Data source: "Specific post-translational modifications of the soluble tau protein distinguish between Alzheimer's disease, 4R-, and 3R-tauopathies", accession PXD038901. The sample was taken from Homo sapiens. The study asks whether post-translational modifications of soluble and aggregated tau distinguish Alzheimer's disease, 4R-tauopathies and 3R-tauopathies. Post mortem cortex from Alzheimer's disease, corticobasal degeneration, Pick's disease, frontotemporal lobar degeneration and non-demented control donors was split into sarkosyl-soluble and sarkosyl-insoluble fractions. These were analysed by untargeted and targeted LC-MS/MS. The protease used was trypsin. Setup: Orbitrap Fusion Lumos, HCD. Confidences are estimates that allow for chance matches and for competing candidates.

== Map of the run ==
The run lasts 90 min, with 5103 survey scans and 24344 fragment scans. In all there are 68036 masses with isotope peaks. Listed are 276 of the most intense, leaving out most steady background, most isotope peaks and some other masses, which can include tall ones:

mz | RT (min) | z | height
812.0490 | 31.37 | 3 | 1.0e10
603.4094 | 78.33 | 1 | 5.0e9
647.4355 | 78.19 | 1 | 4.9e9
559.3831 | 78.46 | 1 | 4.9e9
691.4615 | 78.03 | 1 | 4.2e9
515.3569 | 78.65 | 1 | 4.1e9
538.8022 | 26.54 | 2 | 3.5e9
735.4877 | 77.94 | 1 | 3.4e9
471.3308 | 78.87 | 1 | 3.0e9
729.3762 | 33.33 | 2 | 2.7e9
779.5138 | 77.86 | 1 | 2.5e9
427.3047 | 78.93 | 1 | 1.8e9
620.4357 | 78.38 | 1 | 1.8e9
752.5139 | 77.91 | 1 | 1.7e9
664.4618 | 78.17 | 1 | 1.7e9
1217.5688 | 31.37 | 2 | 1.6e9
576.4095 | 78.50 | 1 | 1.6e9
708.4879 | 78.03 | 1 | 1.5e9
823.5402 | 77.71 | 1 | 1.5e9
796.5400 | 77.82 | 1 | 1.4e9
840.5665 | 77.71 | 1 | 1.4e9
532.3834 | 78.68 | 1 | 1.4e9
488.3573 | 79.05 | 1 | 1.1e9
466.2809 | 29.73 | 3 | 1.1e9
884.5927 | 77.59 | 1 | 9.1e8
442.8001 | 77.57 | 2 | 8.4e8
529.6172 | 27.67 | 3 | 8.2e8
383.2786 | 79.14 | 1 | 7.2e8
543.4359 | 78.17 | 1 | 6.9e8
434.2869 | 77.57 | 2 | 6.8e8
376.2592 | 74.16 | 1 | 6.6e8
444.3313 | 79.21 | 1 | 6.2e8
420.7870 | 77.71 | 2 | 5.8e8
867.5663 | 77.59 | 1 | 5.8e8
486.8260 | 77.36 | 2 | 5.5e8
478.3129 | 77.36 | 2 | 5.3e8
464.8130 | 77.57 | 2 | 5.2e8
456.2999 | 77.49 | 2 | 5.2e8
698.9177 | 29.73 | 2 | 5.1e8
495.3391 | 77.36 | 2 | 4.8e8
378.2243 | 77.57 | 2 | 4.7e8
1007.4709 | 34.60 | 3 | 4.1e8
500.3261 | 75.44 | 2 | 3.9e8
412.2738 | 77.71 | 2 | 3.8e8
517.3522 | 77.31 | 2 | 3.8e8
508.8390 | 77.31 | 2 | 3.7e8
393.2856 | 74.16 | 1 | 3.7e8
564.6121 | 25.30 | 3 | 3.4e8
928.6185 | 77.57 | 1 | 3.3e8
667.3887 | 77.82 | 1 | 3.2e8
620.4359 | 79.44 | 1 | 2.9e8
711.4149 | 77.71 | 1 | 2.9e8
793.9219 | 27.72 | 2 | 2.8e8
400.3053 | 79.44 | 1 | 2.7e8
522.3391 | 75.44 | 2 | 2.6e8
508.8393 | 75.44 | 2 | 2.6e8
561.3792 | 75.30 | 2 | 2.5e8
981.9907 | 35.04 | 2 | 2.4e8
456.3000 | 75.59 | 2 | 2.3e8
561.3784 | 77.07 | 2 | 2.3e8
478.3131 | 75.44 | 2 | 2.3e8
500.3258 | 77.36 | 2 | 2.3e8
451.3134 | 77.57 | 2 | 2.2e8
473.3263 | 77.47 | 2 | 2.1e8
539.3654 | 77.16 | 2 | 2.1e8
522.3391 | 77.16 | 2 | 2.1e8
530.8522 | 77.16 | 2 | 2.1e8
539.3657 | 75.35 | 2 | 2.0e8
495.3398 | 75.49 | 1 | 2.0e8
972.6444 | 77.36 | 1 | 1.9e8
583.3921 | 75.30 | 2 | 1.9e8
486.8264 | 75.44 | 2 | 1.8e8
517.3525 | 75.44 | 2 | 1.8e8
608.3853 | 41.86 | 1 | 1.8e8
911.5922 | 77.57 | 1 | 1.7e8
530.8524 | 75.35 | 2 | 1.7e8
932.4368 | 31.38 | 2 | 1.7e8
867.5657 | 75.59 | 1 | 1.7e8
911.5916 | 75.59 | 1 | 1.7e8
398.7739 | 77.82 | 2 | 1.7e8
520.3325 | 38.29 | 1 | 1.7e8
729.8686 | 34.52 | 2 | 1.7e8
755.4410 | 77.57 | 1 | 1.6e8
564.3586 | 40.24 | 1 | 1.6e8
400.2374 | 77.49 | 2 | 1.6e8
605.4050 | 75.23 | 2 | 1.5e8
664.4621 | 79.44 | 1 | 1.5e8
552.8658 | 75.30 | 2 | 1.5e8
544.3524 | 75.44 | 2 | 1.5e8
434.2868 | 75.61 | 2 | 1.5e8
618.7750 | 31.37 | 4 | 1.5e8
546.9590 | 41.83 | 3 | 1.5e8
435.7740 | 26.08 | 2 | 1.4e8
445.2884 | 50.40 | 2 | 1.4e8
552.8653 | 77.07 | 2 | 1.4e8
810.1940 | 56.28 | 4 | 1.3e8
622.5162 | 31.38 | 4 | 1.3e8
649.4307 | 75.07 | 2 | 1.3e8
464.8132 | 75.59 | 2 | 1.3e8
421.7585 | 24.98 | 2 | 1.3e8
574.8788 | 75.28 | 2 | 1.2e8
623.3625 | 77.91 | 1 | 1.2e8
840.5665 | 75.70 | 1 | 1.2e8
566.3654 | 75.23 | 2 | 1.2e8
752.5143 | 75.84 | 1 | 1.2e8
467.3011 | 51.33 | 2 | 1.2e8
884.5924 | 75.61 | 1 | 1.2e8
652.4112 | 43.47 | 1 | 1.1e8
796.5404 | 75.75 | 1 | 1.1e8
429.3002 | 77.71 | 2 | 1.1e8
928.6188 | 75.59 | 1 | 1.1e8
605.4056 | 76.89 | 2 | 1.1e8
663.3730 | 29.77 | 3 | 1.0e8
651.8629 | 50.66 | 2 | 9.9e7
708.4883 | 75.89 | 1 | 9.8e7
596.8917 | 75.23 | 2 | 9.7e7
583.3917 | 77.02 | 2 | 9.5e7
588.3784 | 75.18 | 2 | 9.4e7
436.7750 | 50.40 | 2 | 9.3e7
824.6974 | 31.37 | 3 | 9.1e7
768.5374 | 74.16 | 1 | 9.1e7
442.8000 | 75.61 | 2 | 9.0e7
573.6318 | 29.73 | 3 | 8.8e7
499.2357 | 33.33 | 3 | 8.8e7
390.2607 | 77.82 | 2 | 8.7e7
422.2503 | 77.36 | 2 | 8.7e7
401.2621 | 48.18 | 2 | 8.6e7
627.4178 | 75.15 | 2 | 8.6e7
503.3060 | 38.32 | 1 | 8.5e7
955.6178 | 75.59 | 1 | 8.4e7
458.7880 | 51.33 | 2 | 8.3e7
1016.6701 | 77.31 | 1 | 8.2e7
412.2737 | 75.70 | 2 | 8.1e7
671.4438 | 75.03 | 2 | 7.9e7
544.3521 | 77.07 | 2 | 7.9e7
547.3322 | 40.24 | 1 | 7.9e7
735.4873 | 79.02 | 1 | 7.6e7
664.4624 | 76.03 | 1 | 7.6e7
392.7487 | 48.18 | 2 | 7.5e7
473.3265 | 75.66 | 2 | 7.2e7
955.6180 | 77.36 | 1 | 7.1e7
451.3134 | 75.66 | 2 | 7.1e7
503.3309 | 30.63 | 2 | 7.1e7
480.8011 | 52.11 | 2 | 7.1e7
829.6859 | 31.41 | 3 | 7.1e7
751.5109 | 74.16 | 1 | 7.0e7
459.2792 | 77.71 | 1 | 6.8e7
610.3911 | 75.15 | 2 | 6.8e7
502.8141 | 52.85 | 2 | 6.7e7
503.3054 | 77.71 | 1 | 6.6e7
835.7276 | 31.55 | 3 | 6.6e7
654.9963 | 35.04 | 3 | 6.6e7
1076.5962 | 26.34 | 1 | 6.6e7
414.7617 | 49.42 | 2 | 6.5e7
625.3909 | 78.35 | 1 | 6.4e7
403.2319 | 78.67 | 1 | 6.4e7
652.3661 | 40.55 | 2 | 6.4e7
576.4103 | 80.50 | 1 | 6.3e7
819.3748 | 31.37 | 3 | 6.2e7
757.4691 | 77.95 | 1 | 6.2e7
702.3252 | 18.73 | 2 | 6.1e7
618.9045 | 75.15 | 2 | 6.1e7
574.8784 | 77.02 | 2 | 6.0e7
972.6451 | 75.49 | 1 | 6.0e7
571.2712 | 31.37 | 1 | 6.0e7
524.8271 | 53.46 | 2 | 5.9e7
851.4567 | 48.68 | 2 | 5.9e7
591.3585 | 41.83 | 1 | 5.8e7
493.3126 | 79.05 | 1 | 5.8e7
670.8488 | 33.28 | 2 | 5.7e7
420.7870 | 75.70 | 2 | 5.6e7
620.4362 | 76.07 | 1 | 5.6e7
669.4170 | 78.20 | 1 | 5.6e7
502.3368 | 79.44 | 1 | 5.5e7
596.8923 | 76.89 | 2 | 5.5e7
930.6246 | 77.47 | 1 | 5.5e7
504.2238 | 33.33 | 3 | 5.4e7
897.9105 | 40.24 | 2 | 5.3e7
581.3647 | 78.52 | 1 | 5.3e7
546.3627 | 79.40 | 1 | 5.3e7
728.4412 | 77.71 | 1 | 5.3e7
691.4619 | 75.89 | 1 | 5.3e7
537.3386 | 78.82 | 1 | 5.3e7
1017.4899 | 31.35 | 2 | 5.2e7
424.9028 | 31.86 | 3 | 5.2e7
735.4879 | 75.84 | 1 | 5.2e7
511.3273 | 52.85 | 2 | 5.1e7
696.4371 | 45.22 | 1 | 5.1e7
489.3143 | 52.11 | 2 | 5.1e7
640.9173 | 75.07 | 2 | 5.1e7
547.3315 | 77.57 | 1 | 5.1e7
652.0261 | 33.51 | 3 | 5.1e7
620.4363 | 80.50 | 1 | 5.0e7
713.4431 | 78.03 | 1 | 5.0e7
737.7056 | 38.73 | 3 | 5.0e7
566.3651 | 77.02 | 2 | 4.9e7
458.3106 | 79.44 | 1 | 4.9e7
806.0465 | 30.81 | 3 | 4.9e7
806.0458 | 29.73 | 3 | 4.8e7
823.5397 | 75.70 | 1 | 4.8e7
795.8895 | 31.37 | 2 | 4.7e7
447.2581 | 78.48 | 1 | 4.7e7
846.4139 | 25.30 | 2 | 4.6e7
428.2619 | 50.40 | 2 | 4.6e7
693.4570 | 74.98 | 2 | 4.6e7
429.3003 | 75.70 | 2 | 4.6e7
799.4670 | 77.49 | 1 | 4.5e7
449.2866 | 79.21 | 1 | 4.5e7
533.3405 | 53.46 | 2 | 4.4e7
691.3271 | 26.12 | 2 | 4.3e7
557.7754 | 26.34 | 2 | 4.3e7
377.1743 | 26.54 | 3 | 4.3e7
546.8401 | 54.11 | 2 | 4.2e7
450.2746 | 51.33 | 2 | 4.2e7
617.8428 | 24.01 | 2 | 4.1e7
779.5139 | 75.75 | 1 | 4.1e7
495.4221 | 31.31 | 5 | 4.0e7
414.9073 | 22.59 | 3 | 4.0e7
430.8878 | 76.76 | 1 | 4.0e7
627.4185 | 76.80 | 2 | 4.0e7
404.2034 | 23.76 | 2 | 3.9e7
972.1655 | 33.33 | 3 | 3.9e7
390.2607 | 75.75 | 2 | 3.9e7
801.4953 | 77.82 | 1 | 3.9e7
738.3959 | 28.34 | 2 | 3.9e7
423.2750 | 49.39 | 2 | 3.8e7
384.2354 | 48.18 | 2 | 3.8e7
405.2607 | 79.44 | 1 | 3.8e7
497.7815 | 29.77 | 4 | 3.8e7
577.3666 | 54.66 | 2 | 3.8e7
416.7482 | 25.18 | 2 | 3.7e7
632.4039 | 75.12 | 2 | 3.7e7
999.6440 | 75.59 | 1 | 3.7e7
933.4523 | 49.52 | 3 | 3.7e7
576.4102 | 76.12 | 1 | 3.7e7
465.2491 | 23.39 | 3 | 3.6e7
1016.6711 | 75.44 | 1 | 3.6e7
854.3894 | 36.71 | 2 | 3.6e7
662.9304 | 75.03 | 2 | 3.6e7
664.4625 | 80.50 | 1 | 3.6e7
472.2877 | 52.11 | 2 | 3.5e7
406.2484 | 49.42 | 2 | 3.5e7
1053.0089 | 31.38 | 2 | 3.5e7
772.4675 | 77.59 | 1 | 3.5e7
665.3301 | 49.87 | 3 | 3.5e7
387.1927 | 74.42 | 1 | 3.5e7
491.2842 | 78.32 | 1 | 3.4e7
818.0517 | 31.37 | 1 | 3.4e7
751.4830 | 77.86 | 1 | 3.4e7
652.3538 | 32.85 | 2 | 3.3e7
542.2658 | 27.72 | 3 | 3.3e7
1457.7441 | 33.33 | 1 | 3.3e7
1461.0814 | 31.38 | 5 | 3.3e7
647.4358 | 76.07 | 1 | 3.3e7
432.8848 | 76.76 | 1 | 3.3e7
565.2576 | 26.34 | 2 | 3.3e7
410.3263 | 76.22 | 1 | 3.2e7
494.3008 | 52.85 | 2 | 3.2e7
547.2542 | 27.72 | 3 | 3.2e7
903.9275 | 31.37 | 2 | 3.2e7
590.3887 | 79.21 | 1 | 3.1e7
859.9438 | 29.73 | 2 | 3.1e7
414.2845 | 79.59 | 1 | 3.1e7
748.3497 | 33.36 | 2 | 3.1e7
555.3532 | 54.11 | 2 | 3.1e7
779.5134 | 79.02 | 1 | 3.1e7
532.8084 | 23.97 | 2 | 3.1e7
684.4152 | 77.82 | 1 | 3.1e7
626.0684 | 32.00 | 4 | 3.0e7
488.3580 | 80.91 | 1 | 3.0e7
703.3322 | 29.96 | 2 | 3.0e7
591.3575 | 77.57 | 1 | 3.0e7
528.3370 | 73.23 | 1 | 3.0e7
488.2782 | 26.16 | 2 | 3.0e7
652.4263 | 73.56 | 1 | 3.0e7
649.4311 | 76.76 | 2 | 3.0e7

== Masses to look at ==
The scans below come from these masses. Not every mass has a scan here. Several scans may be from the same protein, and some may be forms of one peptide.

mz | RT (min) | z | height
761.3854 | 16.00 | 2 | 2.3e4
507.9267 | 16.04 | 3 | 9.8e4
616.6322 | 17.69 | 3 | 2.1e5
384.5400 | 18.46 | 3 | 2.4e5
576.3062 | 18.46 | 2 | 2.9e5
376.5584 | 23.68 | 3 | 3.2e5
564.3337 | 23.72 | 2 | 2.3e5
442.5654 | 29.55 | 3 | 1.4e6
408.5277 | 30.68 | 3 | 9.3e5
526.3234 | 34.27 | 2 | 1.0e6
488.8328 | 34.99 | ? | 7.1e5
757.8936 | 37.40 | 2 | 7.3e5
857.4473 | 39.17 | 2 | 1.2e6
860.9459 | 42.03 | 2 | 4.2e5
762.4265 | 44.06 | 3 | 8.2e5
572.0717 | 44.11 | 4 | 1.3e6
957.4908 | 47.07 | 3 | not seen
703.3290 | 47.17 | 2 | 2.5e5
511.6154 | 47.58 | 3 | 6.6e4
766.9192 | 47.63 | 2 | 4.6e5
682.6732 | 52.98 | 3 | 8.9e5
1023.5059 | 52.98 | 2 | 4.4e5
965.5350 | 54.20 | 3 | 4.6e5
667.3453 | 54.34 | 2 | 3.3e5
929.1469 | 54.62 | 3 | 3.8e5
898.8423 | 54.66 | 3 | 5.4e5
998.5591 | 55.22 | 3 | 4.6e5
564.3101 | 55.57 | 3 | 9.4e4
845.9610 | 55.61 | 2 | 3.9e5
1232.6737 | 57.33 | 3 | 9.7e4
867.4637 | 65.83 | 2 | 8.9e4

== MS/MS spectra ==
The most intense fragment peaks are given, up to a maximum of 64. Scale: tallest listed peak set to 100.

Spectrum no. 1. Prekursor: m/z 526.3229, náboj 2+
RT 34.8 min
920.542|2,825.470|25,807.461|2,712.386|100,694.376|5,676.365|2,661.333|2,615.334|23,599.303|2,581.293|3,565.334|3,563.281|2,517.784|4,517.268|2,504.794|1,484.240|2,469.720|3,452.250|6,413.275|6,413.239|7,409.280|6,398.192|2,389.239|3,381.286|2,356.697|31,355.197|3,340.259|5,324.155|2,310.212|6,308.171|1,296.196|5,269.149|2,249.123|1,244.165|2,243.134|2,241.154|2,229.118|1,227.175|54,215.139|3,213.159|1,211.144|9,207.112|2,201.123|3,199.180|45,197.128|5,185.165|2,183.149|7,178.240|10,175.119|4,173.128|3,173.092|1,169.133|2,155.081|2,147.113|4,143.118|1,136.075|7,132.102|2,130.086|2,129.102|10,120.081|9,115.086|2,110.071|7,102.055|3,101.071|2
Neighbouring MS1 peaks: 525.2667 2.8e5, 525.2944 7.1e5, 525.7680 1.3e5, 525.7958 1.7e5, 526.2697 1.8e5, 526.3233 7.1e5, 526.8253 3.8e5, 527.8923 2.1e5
Marked peaks: y1 at 132.102, y3 at 389.239, y5 at 615.334, y5²⁺ at 308.171, y6 at 712.386, y6²⁺ at 356.697, y7 at 825.470, y7²⁺ at 413.239, b2 at 227.175, b3 at 340.259, b8 at 920.542, y2-H2O at 243.134, y6-H2O at 694.376, y7-H2O at 807.461, a2 at 199.180, internal LP-CO at 183.149, internal LP at 211.144, internal PPE at 324.155, internal PEK at 355.197, internal PPEK at 452.250, internal PEKE at 484.240, internal PPEKE at 581.293, Imm-E at 102.055
Best match: IILPPEKEL
Conf.: firm, 99%
From: Elongation factor Tu, mitochondrial (TUFM, P49411)

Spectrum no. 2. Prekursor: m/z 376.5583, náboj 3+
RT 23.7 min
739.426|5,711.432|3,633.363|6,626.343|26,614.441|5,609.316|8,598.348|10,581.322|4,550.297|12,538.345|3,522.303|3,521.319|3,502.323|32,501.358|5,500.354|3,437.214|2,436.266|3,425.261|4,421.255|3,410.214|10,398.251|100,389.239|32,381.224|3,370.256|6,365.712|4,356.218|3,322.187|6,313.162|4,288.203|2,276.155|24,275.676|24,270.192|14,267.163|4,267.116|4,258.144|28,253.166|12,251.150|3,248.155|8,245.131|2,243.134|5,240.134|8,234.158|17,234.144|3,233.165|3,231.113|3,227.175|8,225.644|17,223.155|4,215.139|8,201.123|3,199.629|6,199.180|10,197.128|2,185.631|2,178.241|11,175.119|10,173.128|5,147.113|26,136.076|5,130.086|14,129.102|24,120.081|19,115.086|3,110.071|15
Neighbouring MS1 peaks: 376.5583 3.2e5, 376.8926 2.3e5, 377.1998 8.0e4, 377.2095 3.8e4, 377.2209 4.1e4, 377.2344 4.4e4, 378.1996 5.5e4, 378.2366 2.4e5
Marked peaks: y1 at 147.113, y2 at 276.155, y3 at 389.239, y4 at 502.323, y5 at 633.363, y6²⁺ at 365.712, b2 at 270.192, b3 at 398.251, b3²⁺ at 199.629, b4²⁺ at 248.155, b5 at 626.343, b6 at 739.426, y1-H2O at 129.102, y1-NH3 at 130.086, y2-H2O at 258.144, b2-NH3 at 253.166, b3-NH3 at 381.224, b5-NH3 at 609.316, a3 at 370.256, a5 at 598.348, a6 at 711.432, internal IL-CO at 199.180, internal LE-CO at 215.139, internal IL at 227.175, internal LE at 243.134, internal MI at 245.131, internal ILE at 356.218
Best match: LRQPMILEK
Conf.: firm, 99%
From: Elongation factor Tu, mitochondrial (TUFM, P49411)

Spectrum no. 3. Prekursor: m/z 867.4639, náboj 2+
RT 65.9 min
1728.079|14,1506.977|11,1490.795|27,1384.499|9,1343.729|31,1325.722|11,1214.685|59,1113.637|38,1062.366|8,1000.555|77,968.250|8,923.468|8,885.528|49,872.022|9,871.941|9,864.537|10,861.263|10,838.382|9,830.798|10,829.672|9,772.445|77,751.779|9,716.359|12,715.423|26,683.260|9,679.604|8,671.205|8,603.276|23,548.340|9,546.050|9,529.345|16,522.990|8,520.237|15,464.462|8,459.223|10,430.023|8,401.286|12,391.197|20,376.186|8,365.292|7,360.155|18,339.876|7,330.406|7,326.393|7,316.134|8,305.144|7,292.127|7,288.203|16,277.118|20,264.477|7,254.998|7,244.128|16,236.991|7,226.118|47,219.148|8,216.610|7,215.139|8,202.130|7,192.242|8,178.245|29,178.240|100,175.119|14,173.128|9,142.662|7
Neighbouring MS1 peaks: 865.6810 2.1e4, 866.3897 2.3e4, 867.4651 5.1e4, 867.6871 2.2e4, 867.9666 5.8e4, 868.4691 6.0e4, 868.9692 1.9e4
Marked peaks: y1 at 175.119, y2 at 288.203, y3 at 401.286, y4 at 529.345, y5 at 715.423, y6 at 772.445, y7 at 885.528, y8 at 1000.555, y9 at 1113.637, y10 at 1214.685, y11 at 1343.729, y12 at 1490.795, b2 at 244.128, b3 at 391.197, b4 at 520.237, y11-H2O at 1325.722, b2-H2O at 226.118, b5-H2O at 603.276, b6-H2O at 716.359, internal TL at 215.139, internal FE at 277.118, internal VFE at 376.186
Best match: [Carbamyl]-TVFETLDIGWQLLR
Conf.: good, 85%
From: V-type proton ATPase subunit B, brain isoform (ATP6V1B2, P21281)

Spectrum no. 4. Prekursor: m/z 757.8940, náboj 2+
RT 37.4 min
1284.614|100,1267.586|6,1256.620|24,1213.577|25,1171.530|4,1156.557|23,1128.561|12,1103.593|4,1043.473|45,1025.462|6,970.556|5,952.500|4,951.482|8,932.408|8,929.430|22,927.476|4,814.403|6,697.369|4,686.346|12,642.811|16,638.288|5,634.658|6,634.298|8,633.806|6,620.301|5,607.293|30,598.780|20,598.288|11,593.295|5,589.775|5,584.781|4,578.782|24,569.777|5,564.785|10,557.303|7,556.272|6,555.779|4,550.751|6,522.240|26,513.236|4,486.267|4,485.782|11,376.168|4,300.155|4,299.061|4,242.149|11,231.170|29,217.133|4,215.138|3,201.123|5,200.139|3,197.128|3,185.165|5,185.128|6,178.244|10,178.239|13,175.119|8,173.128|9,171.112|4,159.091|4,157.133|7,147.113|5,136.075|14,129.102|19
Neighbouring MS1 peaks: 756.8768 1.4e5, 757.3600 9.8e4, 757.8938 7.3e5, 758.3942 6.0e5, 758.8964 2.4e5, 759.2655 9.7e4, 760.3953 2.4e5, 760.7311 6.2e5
Marked peaks: y2 at 231.170, b2 at 201.123, b4 at 486.267, b5 at 557.303, b6 at 686.346, b8 at 814.403, b9 at 929.430, b10 at 1043.473, b10²⁺ at 522.240, b11 at 1156.557, b11²⁺ at 578.782, b12 at 1213.577, b12²⁺ at 607.293, b13 at 1284.614, b13²⁺ at 642.811, b10-H2O at 1025.462, b10-H2O²⁺ at 513.236, b11-H2O²⁺ at 569.777, b12-H2O²⁺ at 598.288, b12-NH3²⁺ at 598.780, b13-NH3 at 1267.586, b13-H2O²⁺ at 633.806, b13-NH3²⁺ at 634.298, a2 at 173.128, a11 at 1128.561, a13 at 1256.620, internal AL-CO at 157.133, internal LG at 171.112, internal AL at 185.128, internal LGA at 242.149
Best match: SLERAEAGDNLGALV
Conf.: firm, 99%
From: Elongation factor Tu, mitochondrial (TUFM, P49411)

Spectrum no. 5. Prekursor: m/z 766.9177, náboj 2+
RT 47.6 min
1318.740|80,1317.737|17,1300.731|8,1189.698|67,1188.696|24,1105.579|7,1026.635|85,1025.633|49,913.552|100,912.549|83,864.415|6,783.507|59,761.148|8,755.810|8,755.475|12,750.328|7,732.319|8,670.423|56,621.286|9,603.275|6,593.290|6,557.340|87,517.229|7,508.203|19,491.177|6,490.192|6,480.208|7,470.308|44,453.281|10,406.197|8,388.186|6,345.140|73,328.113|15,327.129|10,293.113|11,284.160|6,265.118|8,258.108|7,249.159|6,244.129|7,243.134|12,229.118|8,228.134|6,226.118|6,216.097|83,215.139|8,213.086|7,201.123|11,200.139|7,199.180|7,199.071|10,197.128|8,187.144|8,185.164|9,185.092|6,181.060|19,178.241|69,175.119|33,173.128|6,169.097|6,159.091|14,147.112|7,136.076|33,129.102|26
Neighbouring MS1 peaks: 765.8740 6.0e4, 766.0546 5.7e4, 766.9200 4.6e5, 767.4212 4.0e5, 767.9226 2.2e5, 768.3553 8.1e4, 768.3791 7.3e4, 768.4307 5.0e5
Marked peaks: y1 at 175.119, y4 at 470.308, y5 at 557.340, y6 at 670.423, y7 at 783.507, y8 at 912.549, y9 at 1025.633, y10 at 1188.696, y11 at 1317.737, b2 at 216.097, b3 at 345.140, b4 at 508.203, b5 at 621.286, b6 at 750.328, y4-NH3 at 453.281, b2-NH3 at 199.071, b3-H2O at 327.129, b3-NH3 at 328.113, b4-H2O at 490.192, b4-NH3 at 491.177, b5-H2O at 603.275, b6-H2O at 732.319, a4 at 480.208, a5 at 593.290, internal LS-CO at 173.128, internal SP at 185.092, internal PV at 197.128, internal LS at 201.123, internal LE-CO at 215.139, internal LE at 243.134, internal QE at 258.108, internal EY-CO at 265.118, internal SPV at 284.160, internal EY at 293.113, internal EYL-H2O at 388.186, internal EYL at 406.197, Imm-Y at 136.076
Best match: SQEYLELLSPVVR
Conf.: firm, 99%
From: Malonate--CoA ligase ACSF3, mitochondrial (ACSF3, Q4G176)

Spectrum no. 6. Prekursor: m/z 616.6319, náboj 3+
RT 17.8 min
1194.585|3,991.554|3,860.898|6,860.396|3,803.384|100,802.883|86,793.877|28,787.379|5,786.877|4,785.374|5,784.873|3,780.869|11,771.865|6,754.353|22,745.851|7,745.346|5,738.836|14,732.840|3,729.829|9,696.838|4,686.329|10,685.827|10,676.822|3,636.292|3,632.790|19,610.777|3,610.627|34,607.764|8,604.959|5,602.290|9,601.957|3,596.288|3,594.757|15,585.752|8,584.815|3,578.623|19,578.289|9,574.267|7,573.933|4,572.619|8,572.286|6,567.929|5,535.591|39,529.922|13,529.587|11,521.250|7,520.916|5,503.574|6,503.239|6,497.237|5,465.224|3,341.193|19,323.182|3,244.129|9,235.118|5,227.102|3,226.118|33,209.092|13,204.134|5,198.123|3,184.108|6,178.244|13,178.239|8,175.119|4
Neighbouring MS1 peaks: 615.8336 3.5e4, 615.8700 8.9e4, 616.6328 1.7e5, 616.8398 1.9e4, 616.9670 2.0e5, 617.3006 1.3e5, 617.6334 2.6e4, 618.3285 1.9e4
Marked peaks: y2 at 204.134, y3 at 341.193, y12²⁺ at 636.292, y13²⁺ at 685.827, y14³⁺ at 503.239, y15²⁺ at 802.883, y15³⁺ at 535.591, y16³⁺ at 578.289, b2 at 244.129, b14²⁺ at 754.353, y3-H2O at 323.182, y13-H2O²⁺ at 676.822, y15-H2O²⁺ at 793.877, b2-H2O at 226.118, b2-NH3 at 227.102, b14-H2O²⁺ at 745.346, p-H2O³⁺ at 610.627, y14³⁺ 13C at 503.574, y16³⁺ 13C at 578.623, y13²⁺ 13C at 686.329, b14-H2O²⁺ 13C at 745.851, y15²⁺ 13C at 803.384
Best match: DKPHVNVGTIGHVDHGK + a calcium ion in place of two protons (+37.947 Da) (site open)
Conf.: tentative, 40%
From: Elongation factor Tu, mitochondrial (TUFM, P49411), if the peptide is right

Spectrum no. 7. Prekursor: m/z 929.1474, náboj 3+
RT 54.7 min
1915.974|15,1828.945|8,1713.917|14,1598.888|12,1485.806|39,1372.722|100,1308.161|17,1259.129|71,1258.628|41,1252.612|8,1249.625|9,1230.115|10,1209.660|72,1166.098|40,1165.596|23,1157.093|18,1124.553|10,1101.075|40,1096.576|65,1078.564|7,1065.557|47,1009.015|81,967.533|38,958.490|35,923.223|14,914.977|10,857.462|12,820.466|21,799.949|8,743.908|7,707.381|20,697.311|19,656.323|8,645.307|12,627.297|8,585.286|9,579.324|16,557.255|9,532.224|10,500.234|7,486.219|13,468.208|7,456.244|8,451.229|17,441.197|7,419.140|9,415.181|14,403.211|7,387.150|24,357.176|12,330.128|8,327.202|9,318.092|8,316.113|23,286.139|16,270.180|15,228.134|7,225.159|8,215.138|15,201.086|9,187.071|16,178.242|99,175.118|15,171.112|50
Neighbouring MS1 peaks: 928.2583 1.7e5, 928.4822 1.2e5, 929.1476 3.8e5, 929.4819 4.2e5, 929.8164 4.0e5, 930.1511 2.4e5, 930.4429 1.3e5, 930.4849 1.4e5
Marked peaks: y1 at 175.118, y3 at 451.229, y4 at 579.324, y5 at 707.381, y6 at 820.466, y7 at 967.533, y8 at 1096.576, y9 at 1209.660, y10 at 1372.722, y11 at 1485.806, y12 at 1598.888, y12²⁺ at 799.949, y13 at 1713.917, y13²⁺ at 857.462, y14 at 1828.945, y14²⁺ at 914.977, y15 at 1915.974, y15²⁺ at 958.490, y16²⁺ at 1009.015, y17²⁺ at 1065.557, y18²⁺ at 1101.075, y19²⁺ at 1165.596, y20²⁺ at 1230.115, y21²⁺ at 1258.628, y22²⁺ at 1308.161, b2 at 171.112, b3 at 270.180, b4 at 327.202, b5 at 456.244, b6 at 585.286, b7 at 656.323, y8-H2O at 1078.564, y19-NH3²⁺ at 1157.093, y21-H2O²⁺ at 1249.625, internal GE at 187.071, internal EA at 201.086, internal LT at 215.138, internal VGE at 286.139, internal GEE at 316.113, internal SDD at 318.092, internal EEA at 330.128, internal GEEA at 387.150, internal VGEE at 415.181, internal TSDD at 419.140, y19²⁺ 13C at 1166.098, y21²⁺ 13C at 1259.129
Best match: AVVGEEALTSDDLLYLEFLQKFER
Conf.: firm, 99%
From: V-type proton ATPase subunit B, brain isoform (ATP6V1B2, P21281)

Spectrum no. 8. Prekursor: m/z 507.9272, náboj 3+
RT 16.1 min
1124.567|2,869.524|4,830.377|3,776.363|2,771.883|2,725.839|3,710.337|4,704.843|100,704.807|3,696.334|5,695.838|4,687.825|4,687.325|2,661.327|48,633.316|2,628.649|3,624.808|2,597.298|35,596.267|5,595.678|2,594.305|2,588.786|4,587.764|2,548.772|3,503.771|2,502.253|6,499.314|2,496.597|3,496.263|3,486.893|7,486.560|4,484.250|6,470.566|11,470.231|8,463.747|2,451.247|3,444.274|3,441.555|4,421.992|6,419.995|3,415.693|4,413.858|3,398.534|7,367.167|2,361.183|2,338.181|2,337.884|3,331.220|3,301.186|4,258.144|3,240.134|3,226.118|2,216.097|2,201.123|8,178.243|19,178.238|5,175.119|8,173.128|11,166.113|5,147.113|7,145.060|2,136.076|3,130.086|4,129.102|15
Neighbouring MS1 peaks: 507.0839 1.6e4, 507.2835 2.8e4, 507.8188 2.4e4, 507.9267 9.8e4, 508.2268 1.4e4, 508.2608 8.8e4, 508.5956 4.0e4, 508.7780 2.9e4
Marked peaks: y1 at 175.119, y2 at 331.220, y2²⁺ at 166.113, y7²⁺ at 484.250, y8²⁺ at 548.772, y9²⁺ at 597.298, y11²⁺ at 661.327, y12²⁺ at 704.843, y12³⁺ at 470.231, b2 at 201.123, b3 at 258.144, y9-NH3²⁺ at 588.786, y12-H2O²⁺ at 695.838, y12-NH3²⁺ at 696.334, b3-H2O at 240.134, b11-NH3²⁺ at 587.764, a2 at 173.128, p-NH3³⁺ at 502.253, internal SG at 145.060, internal SGA at 216.097, internal GAP at 226.118, Imm-Y at 136.076, y12³⁺ 13C at 470.566
Best match: ISGAPEKYESERR
Conf.: firm, 99%
From: Myelin-associated glycoprotein (MAG, P20916)

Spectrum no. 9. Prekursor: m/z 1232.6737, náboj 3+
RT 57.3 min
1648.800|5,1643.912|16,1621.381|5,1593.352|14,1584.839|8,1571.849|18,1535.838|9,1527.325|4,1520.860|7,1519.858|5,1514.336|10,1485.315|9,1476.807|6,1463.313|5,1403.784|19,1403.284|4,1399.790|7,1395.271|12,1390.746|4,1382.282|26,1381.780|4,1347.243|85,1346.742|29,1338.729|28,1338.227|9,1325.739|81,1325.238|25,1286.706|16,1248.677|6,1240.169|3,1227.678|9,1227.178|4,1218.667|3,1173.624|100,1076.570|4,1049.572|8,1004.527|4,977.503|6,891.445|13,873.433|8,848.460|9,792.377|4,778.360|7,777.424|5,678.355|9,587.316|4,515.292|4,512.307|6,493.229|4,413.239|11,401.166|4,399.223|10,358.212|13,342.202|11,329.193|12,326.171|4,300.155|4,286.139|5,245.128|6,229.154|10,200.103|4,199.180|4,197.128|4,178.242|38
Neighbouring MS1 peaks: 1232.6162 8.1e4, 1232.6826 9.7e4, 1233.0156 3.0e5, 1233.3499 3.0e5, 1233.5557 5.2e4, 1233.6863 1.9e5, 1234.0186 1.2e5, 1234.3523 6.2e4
Marked peaks: y3 at 329.193, y5 at 515.292, y6 at 678.355, y7 at 777.424, y8 at 848.460, y9 at 977.503, y10 at 1076.570, y11 at 1173.624, y11²⁺ at 587.316, y12 at 1286.706, y13 at 1399.790, y15 at 1643.912, y22²⁺ at 1248.677, y24²⁺ at 1346.742, y25²⁺ at 1403.284, b3 at 342.202, b4 at 413.239, b5 at 512.307, b8 at 891.445, b9 at 1004.527, y13-H2O at 1381.780, y22-NH3²⁺ at 1240.169, y24-NH3²⁺ at 1338.227, b8-H2O at 873.433, a2 at 199.180, internal DAV at 286.139, internal LDA at 300.155, internal PVE at 326.171, internal PFL at 358.212, internal LDAV at 399.223, internal DAVD at 401.166, internal DTYI at 493.229, y24-NH3²⁺ 13C at 1338.729, y24²⁺ 13C at 1347.243
Best match: LLDAVDTYIPVPARDLEK[Carbamyl]PFLLPVEAVYSVPGR
Conf.: fair, 80%
From: Elongation factor Tu, mitochondrial (TUFM, P49411), if the peptide is right

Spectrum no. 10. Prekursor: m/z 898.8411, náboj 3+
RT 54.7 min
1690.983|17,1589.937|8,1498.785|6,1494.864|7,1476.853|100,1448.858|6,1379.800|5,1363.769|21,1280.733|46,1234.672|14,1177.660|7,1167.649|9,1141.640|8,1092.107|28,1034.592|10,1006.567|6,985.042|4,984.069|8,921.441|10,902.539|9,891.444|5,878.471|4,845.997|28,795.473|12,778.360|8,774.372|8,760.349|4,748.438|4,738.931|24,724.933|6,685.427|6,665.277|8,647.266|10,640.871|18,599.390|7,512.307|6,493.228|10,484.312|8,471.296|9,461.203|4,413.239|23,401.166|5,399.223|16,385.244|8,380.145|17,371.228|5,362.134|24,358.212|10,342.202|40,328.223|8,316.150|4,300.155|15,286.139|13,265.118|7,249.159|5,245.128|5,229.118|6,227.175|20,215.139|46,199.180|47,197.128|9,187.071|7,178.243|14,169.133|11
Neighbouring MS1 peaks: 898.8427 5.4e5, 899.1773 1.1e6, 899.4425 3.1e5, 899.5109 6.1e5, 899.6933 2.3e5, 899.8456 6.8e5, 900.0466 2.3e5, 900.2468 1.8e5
Marked peaks: y2 at 215.139, y3 at 328.223, y6 at 685.427, y13 at 1494.864, y15 at 1690.983, y15²⁺ at 845.997, y16²⁺ at 902.539, y17²⁺ at 984.069, y18²⁺ at 1034.592, y19²⁺ at 1092.107, y20²⁺ at 1141.640, y22²⁺ at 1234.672, b2 at 227.175, b3 at 342.202, b4 at 413.239, b5 at 512.307, b8 at 891.444, y2-H2O at 197.128, y12-H2O at 1379.800, y13-H2O at 1476.853, y13-H2O²⁺ at 738.931, a2 at 199.180, a4 at 385.244, a5 at 484.312, internal DA at 187.071, internal LD at 229.118, internal PF at 245.128, internal TY at 265.118, internal DAV at 286.139, internal LDA at 300.155, internal VDT at 316.150, internal PFL at 358.212, internal DTY-H2O at 362.134, internal LEK at 371.228, internal DTY at 380.145, internal LDAV at 399.223, internal DAVD at 401.166, internal PFLL at 471.296, internal DTYI at 493.228
Best match: LLDAVDTYIPVPARDLEKPFLLPV
Conf.: firm, 99%
From: Elongation factor Tu, mitochondrial (TUFM, P49411)

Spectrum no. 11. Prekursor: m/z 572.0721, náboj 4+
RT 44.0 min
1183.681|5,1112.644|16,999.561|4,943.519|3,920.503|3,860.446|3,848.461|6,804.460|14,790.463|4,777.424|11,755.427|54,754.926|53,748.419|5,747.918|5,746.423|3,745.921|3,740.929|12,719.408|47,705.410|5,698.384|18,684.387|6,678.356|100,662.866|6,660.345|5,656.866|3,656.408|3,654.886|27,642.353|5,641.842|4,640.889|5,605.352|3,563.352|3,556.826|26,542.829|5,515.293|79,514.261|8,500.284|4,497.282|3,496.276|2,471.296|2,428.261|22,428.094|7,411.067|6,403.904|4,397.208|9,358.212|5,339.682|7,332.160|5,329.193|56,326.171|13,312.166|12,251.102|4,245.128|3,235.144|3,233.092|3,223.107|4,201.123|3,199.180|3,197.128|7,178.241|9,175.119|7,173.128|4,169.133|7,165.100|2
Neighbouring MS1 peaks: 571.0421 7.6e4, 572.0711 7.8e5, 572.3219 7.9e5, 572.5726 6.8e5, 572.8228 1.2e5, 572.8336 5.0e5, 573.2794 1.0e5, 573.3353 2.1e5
Marked peaks: y1 at 175.119, y3 at 329.193, y3²⁺ at 165.100, y4 at 428.261, y5 at 515.293, y6 at 678.356, y6²⁺ at 339.682, y7 at 777.424, y8 at 848.461, b4 at 514.261, b5 at 642.353, b8 at 999.561, b8²⁺ at 500.284, b9 at 1112.644, b9²⁺ at 556.826, b10²⁺ at 605.352, b10³⁺ at 403.904, b11²⁺ at 654.886, b12²⁺ at 719.408, b13²⁺ at 754.926, b14²⁺ at 804.460, y3-NH3 at 312.166, y5-H2O at 497.282, y6-H2O at 660.345, b13-H2O²⁺ at 745.921, b16-H2O²⁺ at 920.503, internal PV-CO at 169.133, internal PV at 197.128, internal YS-CO at 223.107, internal YS-H2O at 233.092, internal PF at 245.128, internal YS at 251.102, internal PVE at 326.171, internal PFL at 358.212, internal PVEA at 397.208, internal PFLL at 471.296, internal PVEAV at 496.276, b13-H2O²⁺ 13C at 746.423, b13²⁺ 13C at 755.427
Best match: RDLEKPFLLPVEAVYSVPGR
Conf.: firm, 99%
From: Elongation factor Tu, mitochondrial (TUFM, P49411)

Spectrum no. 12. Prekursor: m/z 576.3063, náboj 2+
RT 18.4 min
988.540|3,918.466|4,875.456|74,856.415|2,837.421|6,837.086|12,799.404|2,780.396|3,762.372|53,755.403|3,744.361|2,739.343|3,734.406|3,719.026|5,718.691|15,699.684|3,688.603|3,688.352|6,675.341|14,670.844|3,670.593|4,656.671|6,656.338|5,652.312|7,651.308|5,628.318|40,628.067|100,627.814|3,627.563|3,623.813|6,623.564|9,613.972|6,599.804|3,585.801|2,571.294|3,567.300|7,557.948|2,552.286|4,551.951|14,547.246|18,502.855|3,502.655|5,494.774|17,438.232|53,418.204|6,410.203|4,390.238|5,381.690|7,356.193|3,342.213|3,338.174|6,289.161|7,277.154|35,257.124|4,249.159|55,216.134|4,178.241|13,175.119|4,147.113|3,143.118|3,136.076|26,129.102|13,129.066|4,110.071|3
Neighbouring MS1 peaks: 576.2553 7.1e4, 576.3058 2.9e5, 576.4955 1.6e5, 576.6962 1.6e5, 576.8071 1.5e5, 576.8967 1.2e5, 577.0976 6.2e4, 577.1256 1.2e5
Marked peaks: y1 at 175.119, y3 at 289.161, y4 at 418.204, y5 at 547.246, y6 at 675.341, y6²⁺ at 338.174, y7 at 762.372, y7²⁺ at 381.690, y8 at 875.456, y8²⁺ at 438.232, y9 at 988.540, y9²⁺ at 494.774, b2 at 277.154, b3 at 390.238, b6 at 734.406, y7-H2O at 744.361, a2 at 249.159, p-H2O²⁺ at 567.300, internal SK at 216.134, Imm-Y at 136.076
Best match: YILSKEEGGR
Conf.: firm, 99%
From: Elongation factor Tu, mitochondrial (TUFM, P49411)

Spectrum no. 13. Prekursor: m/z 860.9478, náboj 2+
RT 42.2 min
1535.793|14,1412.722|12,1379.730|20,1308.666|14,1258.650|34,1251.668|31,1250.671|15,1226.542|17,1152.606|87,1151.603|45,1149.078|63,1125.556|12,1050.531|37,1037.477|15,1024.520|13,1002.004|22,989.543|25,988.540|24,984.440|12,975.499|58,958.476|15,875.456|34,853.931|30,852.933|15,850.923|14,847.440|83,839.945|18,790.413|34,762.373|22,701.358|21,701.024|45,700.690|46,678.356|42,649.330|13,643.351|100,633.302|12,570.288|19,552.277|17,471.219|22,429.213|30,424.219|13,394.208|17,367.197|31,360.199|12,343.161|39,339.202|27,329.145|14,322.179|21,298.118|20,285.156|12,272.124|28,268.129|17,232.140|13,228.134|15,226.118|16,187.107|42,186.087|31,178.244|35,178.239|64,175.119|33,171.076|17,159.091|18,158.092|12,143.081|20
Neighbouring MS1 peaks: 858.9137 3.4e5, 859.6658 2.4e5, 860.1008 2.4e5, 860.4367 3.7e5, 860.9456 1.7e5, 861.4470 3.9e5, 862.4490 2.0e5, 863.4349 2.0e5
Against scan 12, this peptide measures about 569.28 Da heavier. Recurring here: scan 12's y1, y7, y8 and y9.
Marked peaks: y1 at 175.119, y2 at 232.140, y7 at 762.373, y8 at 875.456, y9 at 988.540, y10 at 1151.603, y11 at 1250.671, b1 at 143.081, b2 at 272.124, b3 at 343.161, b4 at 471.219, b5 at 570.288, y1-NH3 at 158.092, b5-H2O at 552.277, internal EAQ at 329.145, y9 13C at 989.543
Best match: [Carbamyl]-VEAQVYILSKEEGGR
Conf.: good, 85%
From: Elongation factor Tu, mitochondrial (TUFM, P49411)

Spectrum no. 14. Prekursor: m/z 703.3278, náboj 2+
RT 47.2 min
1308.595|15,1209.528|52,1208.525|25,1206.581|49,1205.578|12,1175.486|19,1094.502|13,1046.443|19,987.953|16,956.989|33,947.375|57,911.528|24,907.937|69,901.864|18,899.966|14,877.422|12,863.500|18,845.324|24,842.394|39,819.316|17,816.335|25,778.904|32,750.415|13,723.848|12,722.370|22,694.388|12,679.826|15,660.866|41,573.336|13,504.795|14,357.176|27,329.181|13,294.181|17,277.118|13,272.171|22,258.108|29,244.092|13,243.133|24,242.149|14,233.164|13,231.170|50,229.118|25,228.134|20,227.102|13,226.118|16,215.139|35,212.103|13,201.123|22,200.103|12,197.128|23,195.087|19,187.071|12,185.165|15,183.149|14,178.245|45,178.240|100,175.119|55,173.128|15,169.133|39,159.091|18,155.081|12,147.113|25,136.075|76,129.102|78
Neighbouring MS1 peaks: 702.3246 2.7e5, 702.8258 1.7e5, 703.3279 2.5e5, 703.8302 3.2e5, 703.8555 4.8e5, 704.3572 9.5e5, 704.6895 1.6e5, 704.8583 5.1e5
Marked peaks: y2 at 231.170, b2 at 187.071, b3 at 258.108, b4 at 357.176, b8 at 816.335, b9 at 947.375, b10 at 1046.443, b11 at 1175.486, a4 at 329.181
Best match: ADAVQDSEMVELV
Conf.: good, 90%
From: Elongation factor Tu, mitochondrial (TUFM, P49411)

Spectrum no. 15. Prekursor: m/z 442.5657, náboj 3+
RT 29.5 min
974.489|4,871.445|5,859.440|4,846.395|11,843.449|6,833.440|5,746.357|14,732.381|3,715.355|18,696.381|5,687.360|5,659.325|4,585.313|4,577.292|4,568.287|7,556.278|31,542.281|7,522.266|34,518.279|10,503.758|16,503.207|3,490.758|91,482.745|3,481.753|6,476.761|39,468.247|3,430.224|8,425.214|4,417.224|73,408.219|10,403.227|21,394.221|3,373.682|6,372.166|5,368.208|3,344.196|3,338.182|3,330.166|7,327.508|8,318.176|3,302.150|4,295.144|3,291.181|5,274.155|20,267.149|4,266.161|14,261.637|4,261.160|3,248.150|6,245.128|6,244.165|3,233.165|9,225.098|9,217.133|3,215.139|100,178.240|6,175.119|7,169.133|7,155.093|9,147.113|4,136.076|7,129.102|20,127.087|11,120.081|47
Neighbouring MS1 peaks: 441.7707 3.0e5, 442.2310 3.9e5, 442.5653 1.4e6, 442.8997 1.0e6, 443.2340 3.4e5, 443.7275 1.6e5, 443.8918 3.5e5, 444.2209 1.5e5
Marked peaks: y2 at 215.139, b2 at 266.161, b6 at 696.381, b7 at 833.440, b7²⁺ at 417.224, b8²⁺ at 490.758, b9²⁺ at 556.278, b2-H2O at 248.150, b7-H2O²⁺ at 408.219, b8-H2O²⁺ at 481.753, internal PF-CO at 217.133, internal SH at 225.098, internal PF at 245.128, internal PFV at 344.196, internal SHF at 372.166, internal SHFM at 503.207, internal PFVSH at 568.287, internal PFVSHF at 715.355, Imm-F at 120.081
Best match: HKPFVSHFMPV
Conf.: good, 95%
From: Elongation factor Tu, mitochondrial (TUFM, P49411)

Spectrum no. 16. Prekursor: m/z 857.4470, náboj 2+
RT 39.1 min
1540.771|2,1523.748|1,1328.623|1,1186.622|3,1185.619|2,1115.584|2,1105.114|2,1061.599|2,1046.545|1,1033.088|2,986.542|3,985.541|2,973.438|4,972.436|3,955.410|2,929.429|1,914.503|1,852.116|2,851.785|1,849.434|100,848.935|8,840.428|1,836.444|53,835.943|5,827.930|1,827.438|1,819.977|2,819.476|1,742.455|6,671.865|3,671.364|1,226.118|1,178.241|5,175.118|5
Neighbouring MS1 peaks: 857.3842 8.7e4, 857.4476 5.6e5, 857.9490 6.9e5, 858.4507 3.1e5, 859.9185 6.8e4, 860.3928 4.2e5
Marked peaks: y1 at 175.118, y7 at 742.455, y9 at 914.503, y10 at 985.541, y12 at 1185.619, y13²⁺ at 671.364, b9 at 972.436, b2-H2O at 226.118, b9-NH3 at 955.410, p-NH3²⁺ at 848.935, b9 13C at 973.438, y10 13C at 986.542
Best match: [Carbamyl]-SLERAEAGDNLGALVR
Conf.: tentative, 40%
From: Elongation factor Tu, mitochondrial (TUFM, P49411), if the peptide is right

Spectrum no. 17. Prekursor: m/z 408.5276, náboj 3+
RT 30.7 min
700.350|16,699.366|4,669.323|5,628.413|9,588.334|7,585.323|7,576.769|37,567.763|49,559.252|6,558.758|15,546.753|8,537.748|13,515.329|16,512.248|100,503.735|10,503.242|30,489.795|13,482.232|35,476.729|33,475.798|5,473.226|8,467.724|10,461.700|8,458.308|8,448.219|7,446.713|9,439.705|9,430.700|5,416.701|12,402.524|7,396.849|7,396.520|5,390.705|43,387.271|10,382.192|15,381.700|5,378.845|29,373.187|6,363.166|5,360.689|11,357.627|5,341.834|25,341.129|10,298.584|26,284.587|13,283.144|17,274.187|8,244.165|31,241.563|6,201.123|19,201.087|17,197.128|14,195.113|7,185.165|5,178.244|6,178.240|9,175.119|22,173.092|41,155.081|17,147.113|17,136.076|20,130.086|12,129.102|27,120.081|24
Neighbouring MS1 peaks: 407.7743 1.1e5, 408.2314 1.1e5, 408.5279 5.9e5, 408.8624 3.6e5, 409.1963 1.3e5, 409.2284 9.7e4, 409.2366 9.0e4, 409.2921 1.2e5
Marked peaks: y1 at 175.119, y2 at 274.187, y3 at 387.271, y4 at 458.308, y5 at 515.329, y6 at 628.413, y8²⁺ at 448.219, y9²⁺ at 476.729, y10²⁺ at 512.248, y10³⁺ at 341.834, y11²⁺ at 576.769, b2 at 201.087, y8-NH3²⁺ at 439.705, y9-H2O²⁺ at 467.724, y10-H2O²⁺ at 503.242, y10-NH3²⁺ at 503.735, y11-H2O²⁺ at 567.763, a2 at 173.092, p-H2O³⁺ at 402.524
Best match: AEAGDNLGALVR, carrying a calcium ion in place of two protons (+37.947 Da) at an undetermined site
Conf.: good, 90%
From: Elongation factor Tu, mitochondrial (TUFM, P49411)

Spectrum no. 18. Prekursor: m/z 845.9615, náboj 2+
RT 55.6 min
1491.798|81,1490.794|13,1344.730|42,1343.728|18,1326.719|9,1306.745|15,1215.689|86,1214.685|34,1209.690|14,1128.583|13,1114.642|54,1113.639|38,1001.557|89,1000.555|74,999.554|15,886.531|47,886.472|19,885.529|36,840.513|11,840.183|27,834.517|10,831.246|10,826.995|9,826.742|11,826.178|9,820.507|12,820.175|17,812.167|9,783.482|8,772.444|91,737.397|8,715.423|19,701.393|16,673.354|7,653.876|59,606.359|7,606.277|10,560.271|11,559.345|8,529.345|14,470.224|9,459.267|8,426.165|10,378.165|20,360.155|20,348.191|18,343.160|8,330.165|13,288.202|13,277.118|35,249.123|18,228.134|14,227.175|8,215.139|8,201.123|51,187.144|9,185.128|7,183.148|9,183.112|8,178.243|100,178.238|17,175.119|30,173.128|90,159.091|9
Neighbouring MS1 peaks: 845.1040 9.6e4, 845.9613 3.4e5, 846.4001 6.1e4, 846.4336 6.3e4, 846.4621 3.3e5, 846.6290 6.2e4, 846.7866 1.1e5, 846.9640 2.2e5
Against scan 3, this peptide measures about 43.00 Da lighter. The peaks in common include that scan's y5, y6, y7, y8, y9, y10, y11 and y12. Shifted by that mass: that scan's b2 to 201.123, b3 to 348.191.
Marked peaks: y1 at 175.119, y2 at 288.202, y4 at 529.345, y5 at 715.423, y6 at 772.444, y7 at 885.529, y8 at 1000.555, y9 at 1113.639, y10 at 1214.685, y11 at 1343.728, y12 at 1490.794, b2 at 201.123, b3 at 348.191, b2-H2O at 183.112, b5-H2O at 560.271, b6-H2O at 673.354, a2 at 173.128, internal TLD at 330.165, internal FET-H2O at 360.155, internal FET at 378.165, Imm-W at 159.091, y8 13C at 1001.557
Best match: TVFETLDIGWQLLR
Conf.: firm, 99%
From: V-type proton ATPase subunit B, brain isoform (ATP6V1B2, P21281)

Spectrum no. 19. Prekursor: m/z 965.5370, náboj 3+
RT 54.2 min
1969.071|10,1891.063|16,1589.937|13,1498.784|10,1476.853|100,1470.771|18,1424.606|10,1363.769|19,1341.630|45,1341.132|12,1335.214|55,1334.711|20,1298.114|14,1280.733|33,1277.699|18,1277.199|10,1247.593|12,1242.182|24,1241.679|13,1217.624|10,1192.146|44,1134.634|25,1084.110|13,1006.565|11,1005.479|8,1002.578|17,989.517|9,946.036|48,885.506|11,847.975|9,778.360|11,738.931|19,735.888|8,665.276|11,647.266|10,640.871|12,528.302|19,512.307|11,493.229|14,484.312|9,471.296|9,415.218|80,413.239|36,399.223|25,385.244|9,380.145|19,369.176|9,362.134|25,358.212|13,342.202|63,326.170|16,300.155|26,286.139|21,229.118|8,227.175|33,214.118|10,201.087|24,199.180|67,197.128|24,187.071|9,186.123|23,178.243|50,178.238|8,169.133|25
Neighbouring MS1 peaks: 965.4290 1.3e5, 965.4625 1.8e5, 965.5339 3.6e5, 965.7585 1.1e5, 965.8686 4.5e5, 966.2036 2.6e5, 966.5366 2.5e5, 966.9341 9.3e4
Relative to scan 10, the neutral mass is about 200.09 Da heavier. Recurring here: scan 10's b2, b3, b4 and b5. Shifted by that mass, divided by the ion's charge: scan 10's y2 to 415.218 (y4 here), y3 to 528.302 (y5 here), y6 to 885.506 (y8 here), y15 to 1891.063 (y17 here), y15²⁺ to 946.036 (y17²⁺ here).
Marked peaks: y4 at 415.218, y5 at 528.302, y8 at 885.506, y15²⁺ at 847.975, y17 at 1891.063, y17²⁺ at 946.036, y18²⁺ at 1002.578, y19²⁺ at 1084.110, y20²⁺ at 1134.634, y21²⁺ at 1192.146, y22²⁺ at 1241.679, y23²⁺ at 1277.199, y24²⁺ at 1334.711, b2 at 227.175, b3 at 342.202, b4 at 413.239, b5 at 512.307, y2-H2O at 201.087, y3-H2O at 300.155, a2 at 199.180, a4 at 385.244, a5 at 484.312, internal PV-CO at 169.133, internal DA at 187.071, internal PV at 197.128, internal LD at 229.118, internal DAV at 286.139, internal PVE at 326.170, internal PFL at 358.212, internal DTY-H2O at 362.134, internal DTY at 380.145, internal LDAV at 399.223, internal PFLL at 471.296, internal DTYI at 493.229, y22²⁺ 13C at 1242.182, y23²⁺ 13C at 1277.699, y24²⁺ 13C at 1335.214
Best match: LLDAVDTYIPVPARDLEKPFLLPVEA
Conf.: good, 90%
From: Elongation factor Tu, mitochondrial (TUFM, P49411)

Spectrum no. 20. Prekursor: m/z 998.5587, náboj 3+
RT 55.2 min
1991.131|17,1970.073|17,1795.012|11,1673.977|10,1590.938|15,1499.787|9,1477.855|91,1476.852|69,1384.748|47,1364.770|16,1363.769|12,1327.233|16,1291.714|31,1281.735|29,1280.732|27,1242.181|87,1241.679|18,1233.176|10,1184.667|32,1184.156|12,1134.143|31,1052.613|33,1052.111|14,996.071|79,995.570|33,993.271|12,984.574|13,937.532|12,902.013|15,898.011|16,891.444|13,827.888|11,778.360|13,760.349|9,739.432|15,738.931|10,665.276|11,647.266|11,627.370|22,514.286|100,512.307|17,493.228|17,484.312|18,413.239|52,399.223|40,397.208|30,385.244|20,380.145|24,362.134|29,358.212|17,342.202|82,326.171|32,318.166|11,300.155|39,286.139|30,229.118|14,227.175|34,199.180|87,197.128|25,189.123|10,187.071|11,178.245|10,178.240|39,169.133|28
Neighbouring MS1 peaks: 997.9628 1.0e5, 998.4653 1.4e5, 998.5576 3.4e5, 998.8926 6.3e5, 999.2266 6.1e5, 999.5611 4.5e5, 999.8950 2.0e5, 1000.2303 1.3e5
Compared with scan 19, this peptide measures about 99.07 Da heavier. The peaks in common include that scan's b2, b3, b4 and b5. Moved by the same mass, divided by the ion's charge: that scan's y4 to 514.286 (y5 here), y5 to 627.370 (y6 here), y8 to 984.574 (y9 here), y17²⁺ to 995.570 (y18²⁺ here), y18²⁺ to 1052.111 (y19²⁺ here).
Marked peaks: y2 at 189.123, y3 at 318.166, y5 at 514.286, y6 at 627.370, y9 at 984.574, y18²⁺ at 995.570, y19²⁺ at 1052.111, y22²⁺ at 1241.679, b2 at 227.175, b3 at 342.202, b4 at 413.239, b5 at 512.307, b8 at 891.444, b21²⁺ at 1184.156, y3-H2O at 300.155, y4-H2O at 399.223, y22-NH3²⁺ at 1233.176, a2 at 199.180, a4 at 385.244, a5 at 484.312, internal DAV at 286.139, internal PVE at 326.171, internal PFL at 358.212, internal DTY-H2O at 362.134, internal DTY at 380.145, internal PVEA at 397.208, internal DTYI at 493.228, y19²⁺ 13C at 1052.613, b21²⁺ 13C at 1184.667
Best match: LLDAVDTYIPVPARDLEKPFLLPVEAV
Conf.: good, 90%
From: Elongation factor Tu, mitochondrial (TUFM, P49411)

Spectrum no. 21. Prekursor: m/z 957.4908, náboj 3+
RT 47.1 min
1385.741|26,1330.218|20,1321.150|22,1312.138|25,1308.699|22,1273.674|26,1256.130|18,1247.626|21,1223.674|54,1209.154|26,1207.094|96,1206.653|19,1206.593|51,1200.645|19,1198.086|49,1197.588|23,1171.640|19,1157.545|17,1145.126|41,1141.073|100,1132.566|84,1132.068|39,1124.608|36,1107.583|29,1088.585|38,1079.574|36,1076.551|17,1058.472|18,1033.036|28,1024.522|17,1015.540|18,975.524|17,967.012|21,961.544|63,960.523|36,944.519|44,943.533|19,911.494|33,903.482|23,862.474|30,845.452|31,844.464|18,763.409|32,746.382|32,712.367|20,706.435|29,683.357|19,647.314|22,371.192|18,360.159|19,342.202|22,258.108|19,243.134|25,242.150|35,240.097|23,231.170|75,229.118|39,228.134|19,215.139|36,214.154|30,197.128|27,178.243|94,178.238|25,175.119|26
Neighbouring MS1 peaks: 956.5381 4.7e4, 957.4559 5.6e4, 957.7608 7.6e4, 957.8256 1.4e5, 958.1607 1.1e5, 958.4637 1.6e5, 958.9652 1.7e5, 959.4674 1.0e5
Marked peaks: y2 at 231.170, b2 at 242.150, b7 at 763.409, b8 at 862.474, b9 at 961.544, b10 at 1124.608, b11 at 1223.674, b17²⁺ at 911.494, b18²⁺ at 975.524, b19²⁺ at 1033.036, b20²⁺ at 1076.551, b21²⁺ at 1141.073, b22²⁺ at 1206.593, b23²⁺ at 1256.130, y3-H2O at 342.202, b6-NH3 at 647.314, b7-NH3 at 746.382, b8-H2O at 844.464, b8-NH3 at 845.452, b9-H2O at 943.533, b9-NH3 at 944.519, b10-NH3 at 1107.583, b11-NH3 at 1206.653, b18-NH3²⁺ at 967.012, b19-NH3²⁺ at 1024.522, b21-H2O²⁺ at 1132.068, b21-NH3²⁺ at 1132.566, b22-H2O²⁺ at 1197.588, b22-NH3²⁺ at 1198.086, b23-NH3²⁺ at 1247.626, b24-NH3²⁺ at 1312.138, a2 at 214.154, internal EL-CO at 215.139, internal VQ at 228.134, internal VE at 229.118, internal EL at 243.134, internal ADA at 258.108, internal EMV at 360.159, b22²⁺ 13C at 1207.094
Best match: QIGVEHVVVYVNKADAVQDSEMVELV
Conf.: firm, 99%
From: Elongation factor Tu, mitochondrial (TUFM, P49411)

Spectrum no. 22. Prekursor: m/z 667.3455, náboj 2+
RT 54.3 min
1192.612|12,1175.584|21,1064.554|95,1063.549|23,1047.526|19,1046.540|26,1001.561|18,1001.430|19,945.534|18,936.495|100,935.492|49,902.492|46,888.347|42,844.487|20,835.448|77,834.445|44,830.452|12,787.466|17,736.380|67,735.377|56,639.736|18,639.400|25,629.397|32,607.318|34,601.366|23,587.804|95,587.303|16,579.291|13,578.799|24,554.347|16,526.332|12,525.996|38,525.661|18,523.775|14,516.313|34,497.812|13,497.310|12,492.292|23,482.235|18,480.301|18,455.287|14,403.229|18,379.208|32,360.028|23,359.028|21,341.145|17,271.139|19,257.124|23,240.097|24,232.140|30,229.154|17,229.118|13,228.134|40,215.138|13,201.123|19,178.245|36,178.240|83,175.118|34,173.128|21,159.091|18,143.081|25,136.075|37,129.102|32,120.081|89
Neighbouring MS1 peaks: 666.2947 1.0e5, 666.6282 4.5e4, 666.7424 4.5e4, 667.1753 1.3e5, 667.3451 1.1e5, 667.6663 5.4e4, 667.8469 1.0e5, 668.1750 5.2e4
Marked peaks: y1 at 175.118, y2 at 232.140, y3 at 379.208, y4 at 492.292, y5 at 607.318, y6 at 735.377, y7 at 834.445, y8 at 935.492, y9 at 1063.549, b1 at 143.081, b2 at 271.139, y10-H2O²⁺ at 587.303, b4-H2O at 482.235, Imm-F at 120.081
Best match: [Carbamyl]-VQQTVQDLFGR
Conf.: good, 90%
From: Stress-70 protein, mitochondrial (HSPA9, P38646)

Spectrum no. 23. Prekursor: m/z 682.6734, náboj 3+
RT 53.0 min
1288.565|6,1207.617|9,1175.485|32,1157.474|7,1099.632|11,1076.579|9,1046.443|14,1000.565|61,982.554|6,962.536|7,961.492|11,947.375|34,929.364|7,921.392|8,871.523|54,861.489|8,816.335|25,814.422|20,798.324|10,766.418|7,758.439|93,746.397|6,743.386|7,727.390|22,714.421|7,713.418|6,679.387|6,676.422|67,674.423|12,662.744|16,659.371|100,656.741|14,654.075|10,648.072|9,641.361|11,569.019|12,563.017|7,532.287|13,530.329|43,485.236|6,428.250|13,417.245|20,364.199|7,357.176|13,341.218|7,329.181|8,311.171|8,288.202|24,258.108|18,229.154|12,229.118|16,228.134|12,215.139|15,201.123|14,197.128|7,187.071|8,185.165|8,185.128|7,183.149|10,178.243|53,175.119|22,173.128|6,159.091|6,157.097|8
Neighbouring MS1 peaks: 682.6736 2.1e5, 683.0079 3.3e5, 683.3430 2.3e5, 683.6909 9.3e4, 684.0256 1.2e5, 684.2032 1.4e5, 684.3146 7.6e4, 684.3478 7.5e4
Compared with scan 14, this peptide measures about 640.36 Da heavier. Shared peaks include scan 14's b2, b3, b4, b8, b9, b10 and b11. Shifted by that mass: scan 14's y2 to 871.523 (y7 here).
Marked peaks: y1 at 175.119, y2 at 288.202, y3 at 417.245, y4 at 530.329, y5 at 659.371, y6 at 758.439, y7 at 871.523, y8 at 1000.565, y9 at 1099.632, b2 at 187.071, b3 at 258.108, b4 at 357.176, b5 at 485.236, b8 at 816.335, b9 at 947.375, b10 at 1046.443, b11 at 1175.485, b12 at 1288.565, y5-H2O at 641.361, y8-H2O at 982.554, b8-H2O at 798.324, b9-H2O at 929.364, b11-H2O at 1157.474, a4 at 329.181, internal VE-CO at 201.123, internal VQ at 228.134, internal VE at 229.118
Best match: ADAVQDSEMVELVELEIR
Conf.: firm, 99%
From: Elongation factor Tu, mitochondrial (TUFM, P49411)

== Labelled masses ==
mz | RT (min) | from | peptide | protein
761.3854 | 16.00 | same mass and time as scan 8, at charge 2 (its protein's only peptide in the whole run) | ISGAPEKYESERR | MAG (rests on one peptide)
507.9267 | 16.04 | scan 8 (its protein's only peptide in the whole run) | ISGAPEKYESERR | MAG (rests on one peptide)
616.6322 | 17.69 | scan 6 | DKPHVNVGTIGHVDHGK, carrying a calcium ion in place of two protons (+37.947 Da) at an undetermined site (only a guess) | TUFM, if the peptide is right
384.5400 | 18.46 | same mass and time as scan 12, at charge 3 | YILSKEEGGR | TUFM
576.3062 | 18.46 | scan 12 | YILSKEEGGR | TUFM
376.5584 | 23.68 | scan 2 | LRQPMILEK | TUFM
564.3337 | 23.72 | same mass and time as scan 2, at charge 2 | LRQPMILEK | TUFM
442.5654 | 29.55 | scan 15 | HKPFVSHFMPV | TUFM
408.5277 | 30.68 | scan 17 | AEAGDNLGALVR with a calcium ion in place of two protons (+37.947 Da) (unlocalised) | TUFM
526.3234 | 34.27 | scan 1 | IILPPEKEL | TUFM
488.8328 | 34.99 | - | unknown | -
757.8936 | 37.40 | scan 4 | SLERAEAGDNLGALV | TUFM
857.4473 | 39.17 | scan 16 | [Carbamyl]-SLERAEAGDNLGALVR (only a guess) | TUFM, if the peptide is right
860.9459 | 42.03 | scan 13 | [Carbamyl]-VEAQVYILSKEEGGR | TUFM
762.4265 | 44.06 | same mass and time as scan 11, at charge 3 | RDLEKPFLLPVEAVYSVPGR | TUFM
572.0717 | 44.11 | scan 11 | RDLEKPFLLPVEAVYSVPGR | TUFM
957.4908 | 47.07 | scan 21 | QIGVEHVVVYVNKADAVQDSEMVELV | TUFM
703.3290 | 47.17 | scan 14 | ADAVQDSEMVELV | TUFM
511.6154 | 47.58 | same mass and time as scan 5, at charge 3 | SQEYLELLSPVVR | ACSF3
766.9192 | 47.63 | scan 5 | SQEYLELLSPVVR | ACSF3
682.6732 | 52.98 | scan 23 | ADAVQDSEMVELVELEIR | TUFM
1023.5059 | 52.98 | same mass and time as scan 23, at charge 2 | ADAVQDSEMVELVELEIR | TUFM
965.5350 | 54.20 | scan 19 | LLDAVDTYIPVPARDLEKPFLLPVEA | TUFM
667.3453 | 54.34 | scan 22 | [Carbamyl]-VQQTVQDLFGR | HSPA9
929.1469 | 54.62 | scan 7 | AVVGEEALTSDDLLYLEFLQKFER | ATP6V1B2
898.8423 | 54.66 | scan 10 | LLDAVDTYIPVPARDLEKPFLLPV | TUFM
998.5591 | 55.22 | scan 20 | LLDAVDTYIPVPARDLEKPFLLPVEAV | TUFM
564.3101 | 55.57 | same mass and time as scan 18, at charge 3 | TVFETLDIGWQLLR | ATP6V1B2
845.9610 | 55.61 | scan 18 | TVFETLDIGWQLLR | ATP6V1B2
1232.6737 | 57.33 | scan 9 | LLDAVDTYIPVPARDLEK[Carbamyl]PFLLPVEAVYSVPGR (uncertain) | TUFM, if the peptide is right
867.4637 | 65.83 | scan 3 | [Carbamyl]-TVFETLDIGWQLLR | ATP6V1B2

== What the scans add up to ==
- Scans 1, 2, 4, 10, 11, 12, 13, 14, 15, 17, 19, 20, 21 and 23: 14 peptides of Elongation factor Tu, mitochondrial (TUFM, P49411). These scans cover residues 173-203, 242-274, 315-330, 355-380, 392-400 and 413-421 of its 455 residues. Scans 6, 9 and 16 may belong here too.
- Scans 3, 7 and 18: 2 peptides of V-type proton ATPase subunit B, brain isoform (ATP6V1B2, P21281). These scans cover residues 437-460 and 472-485 of its 511 residues.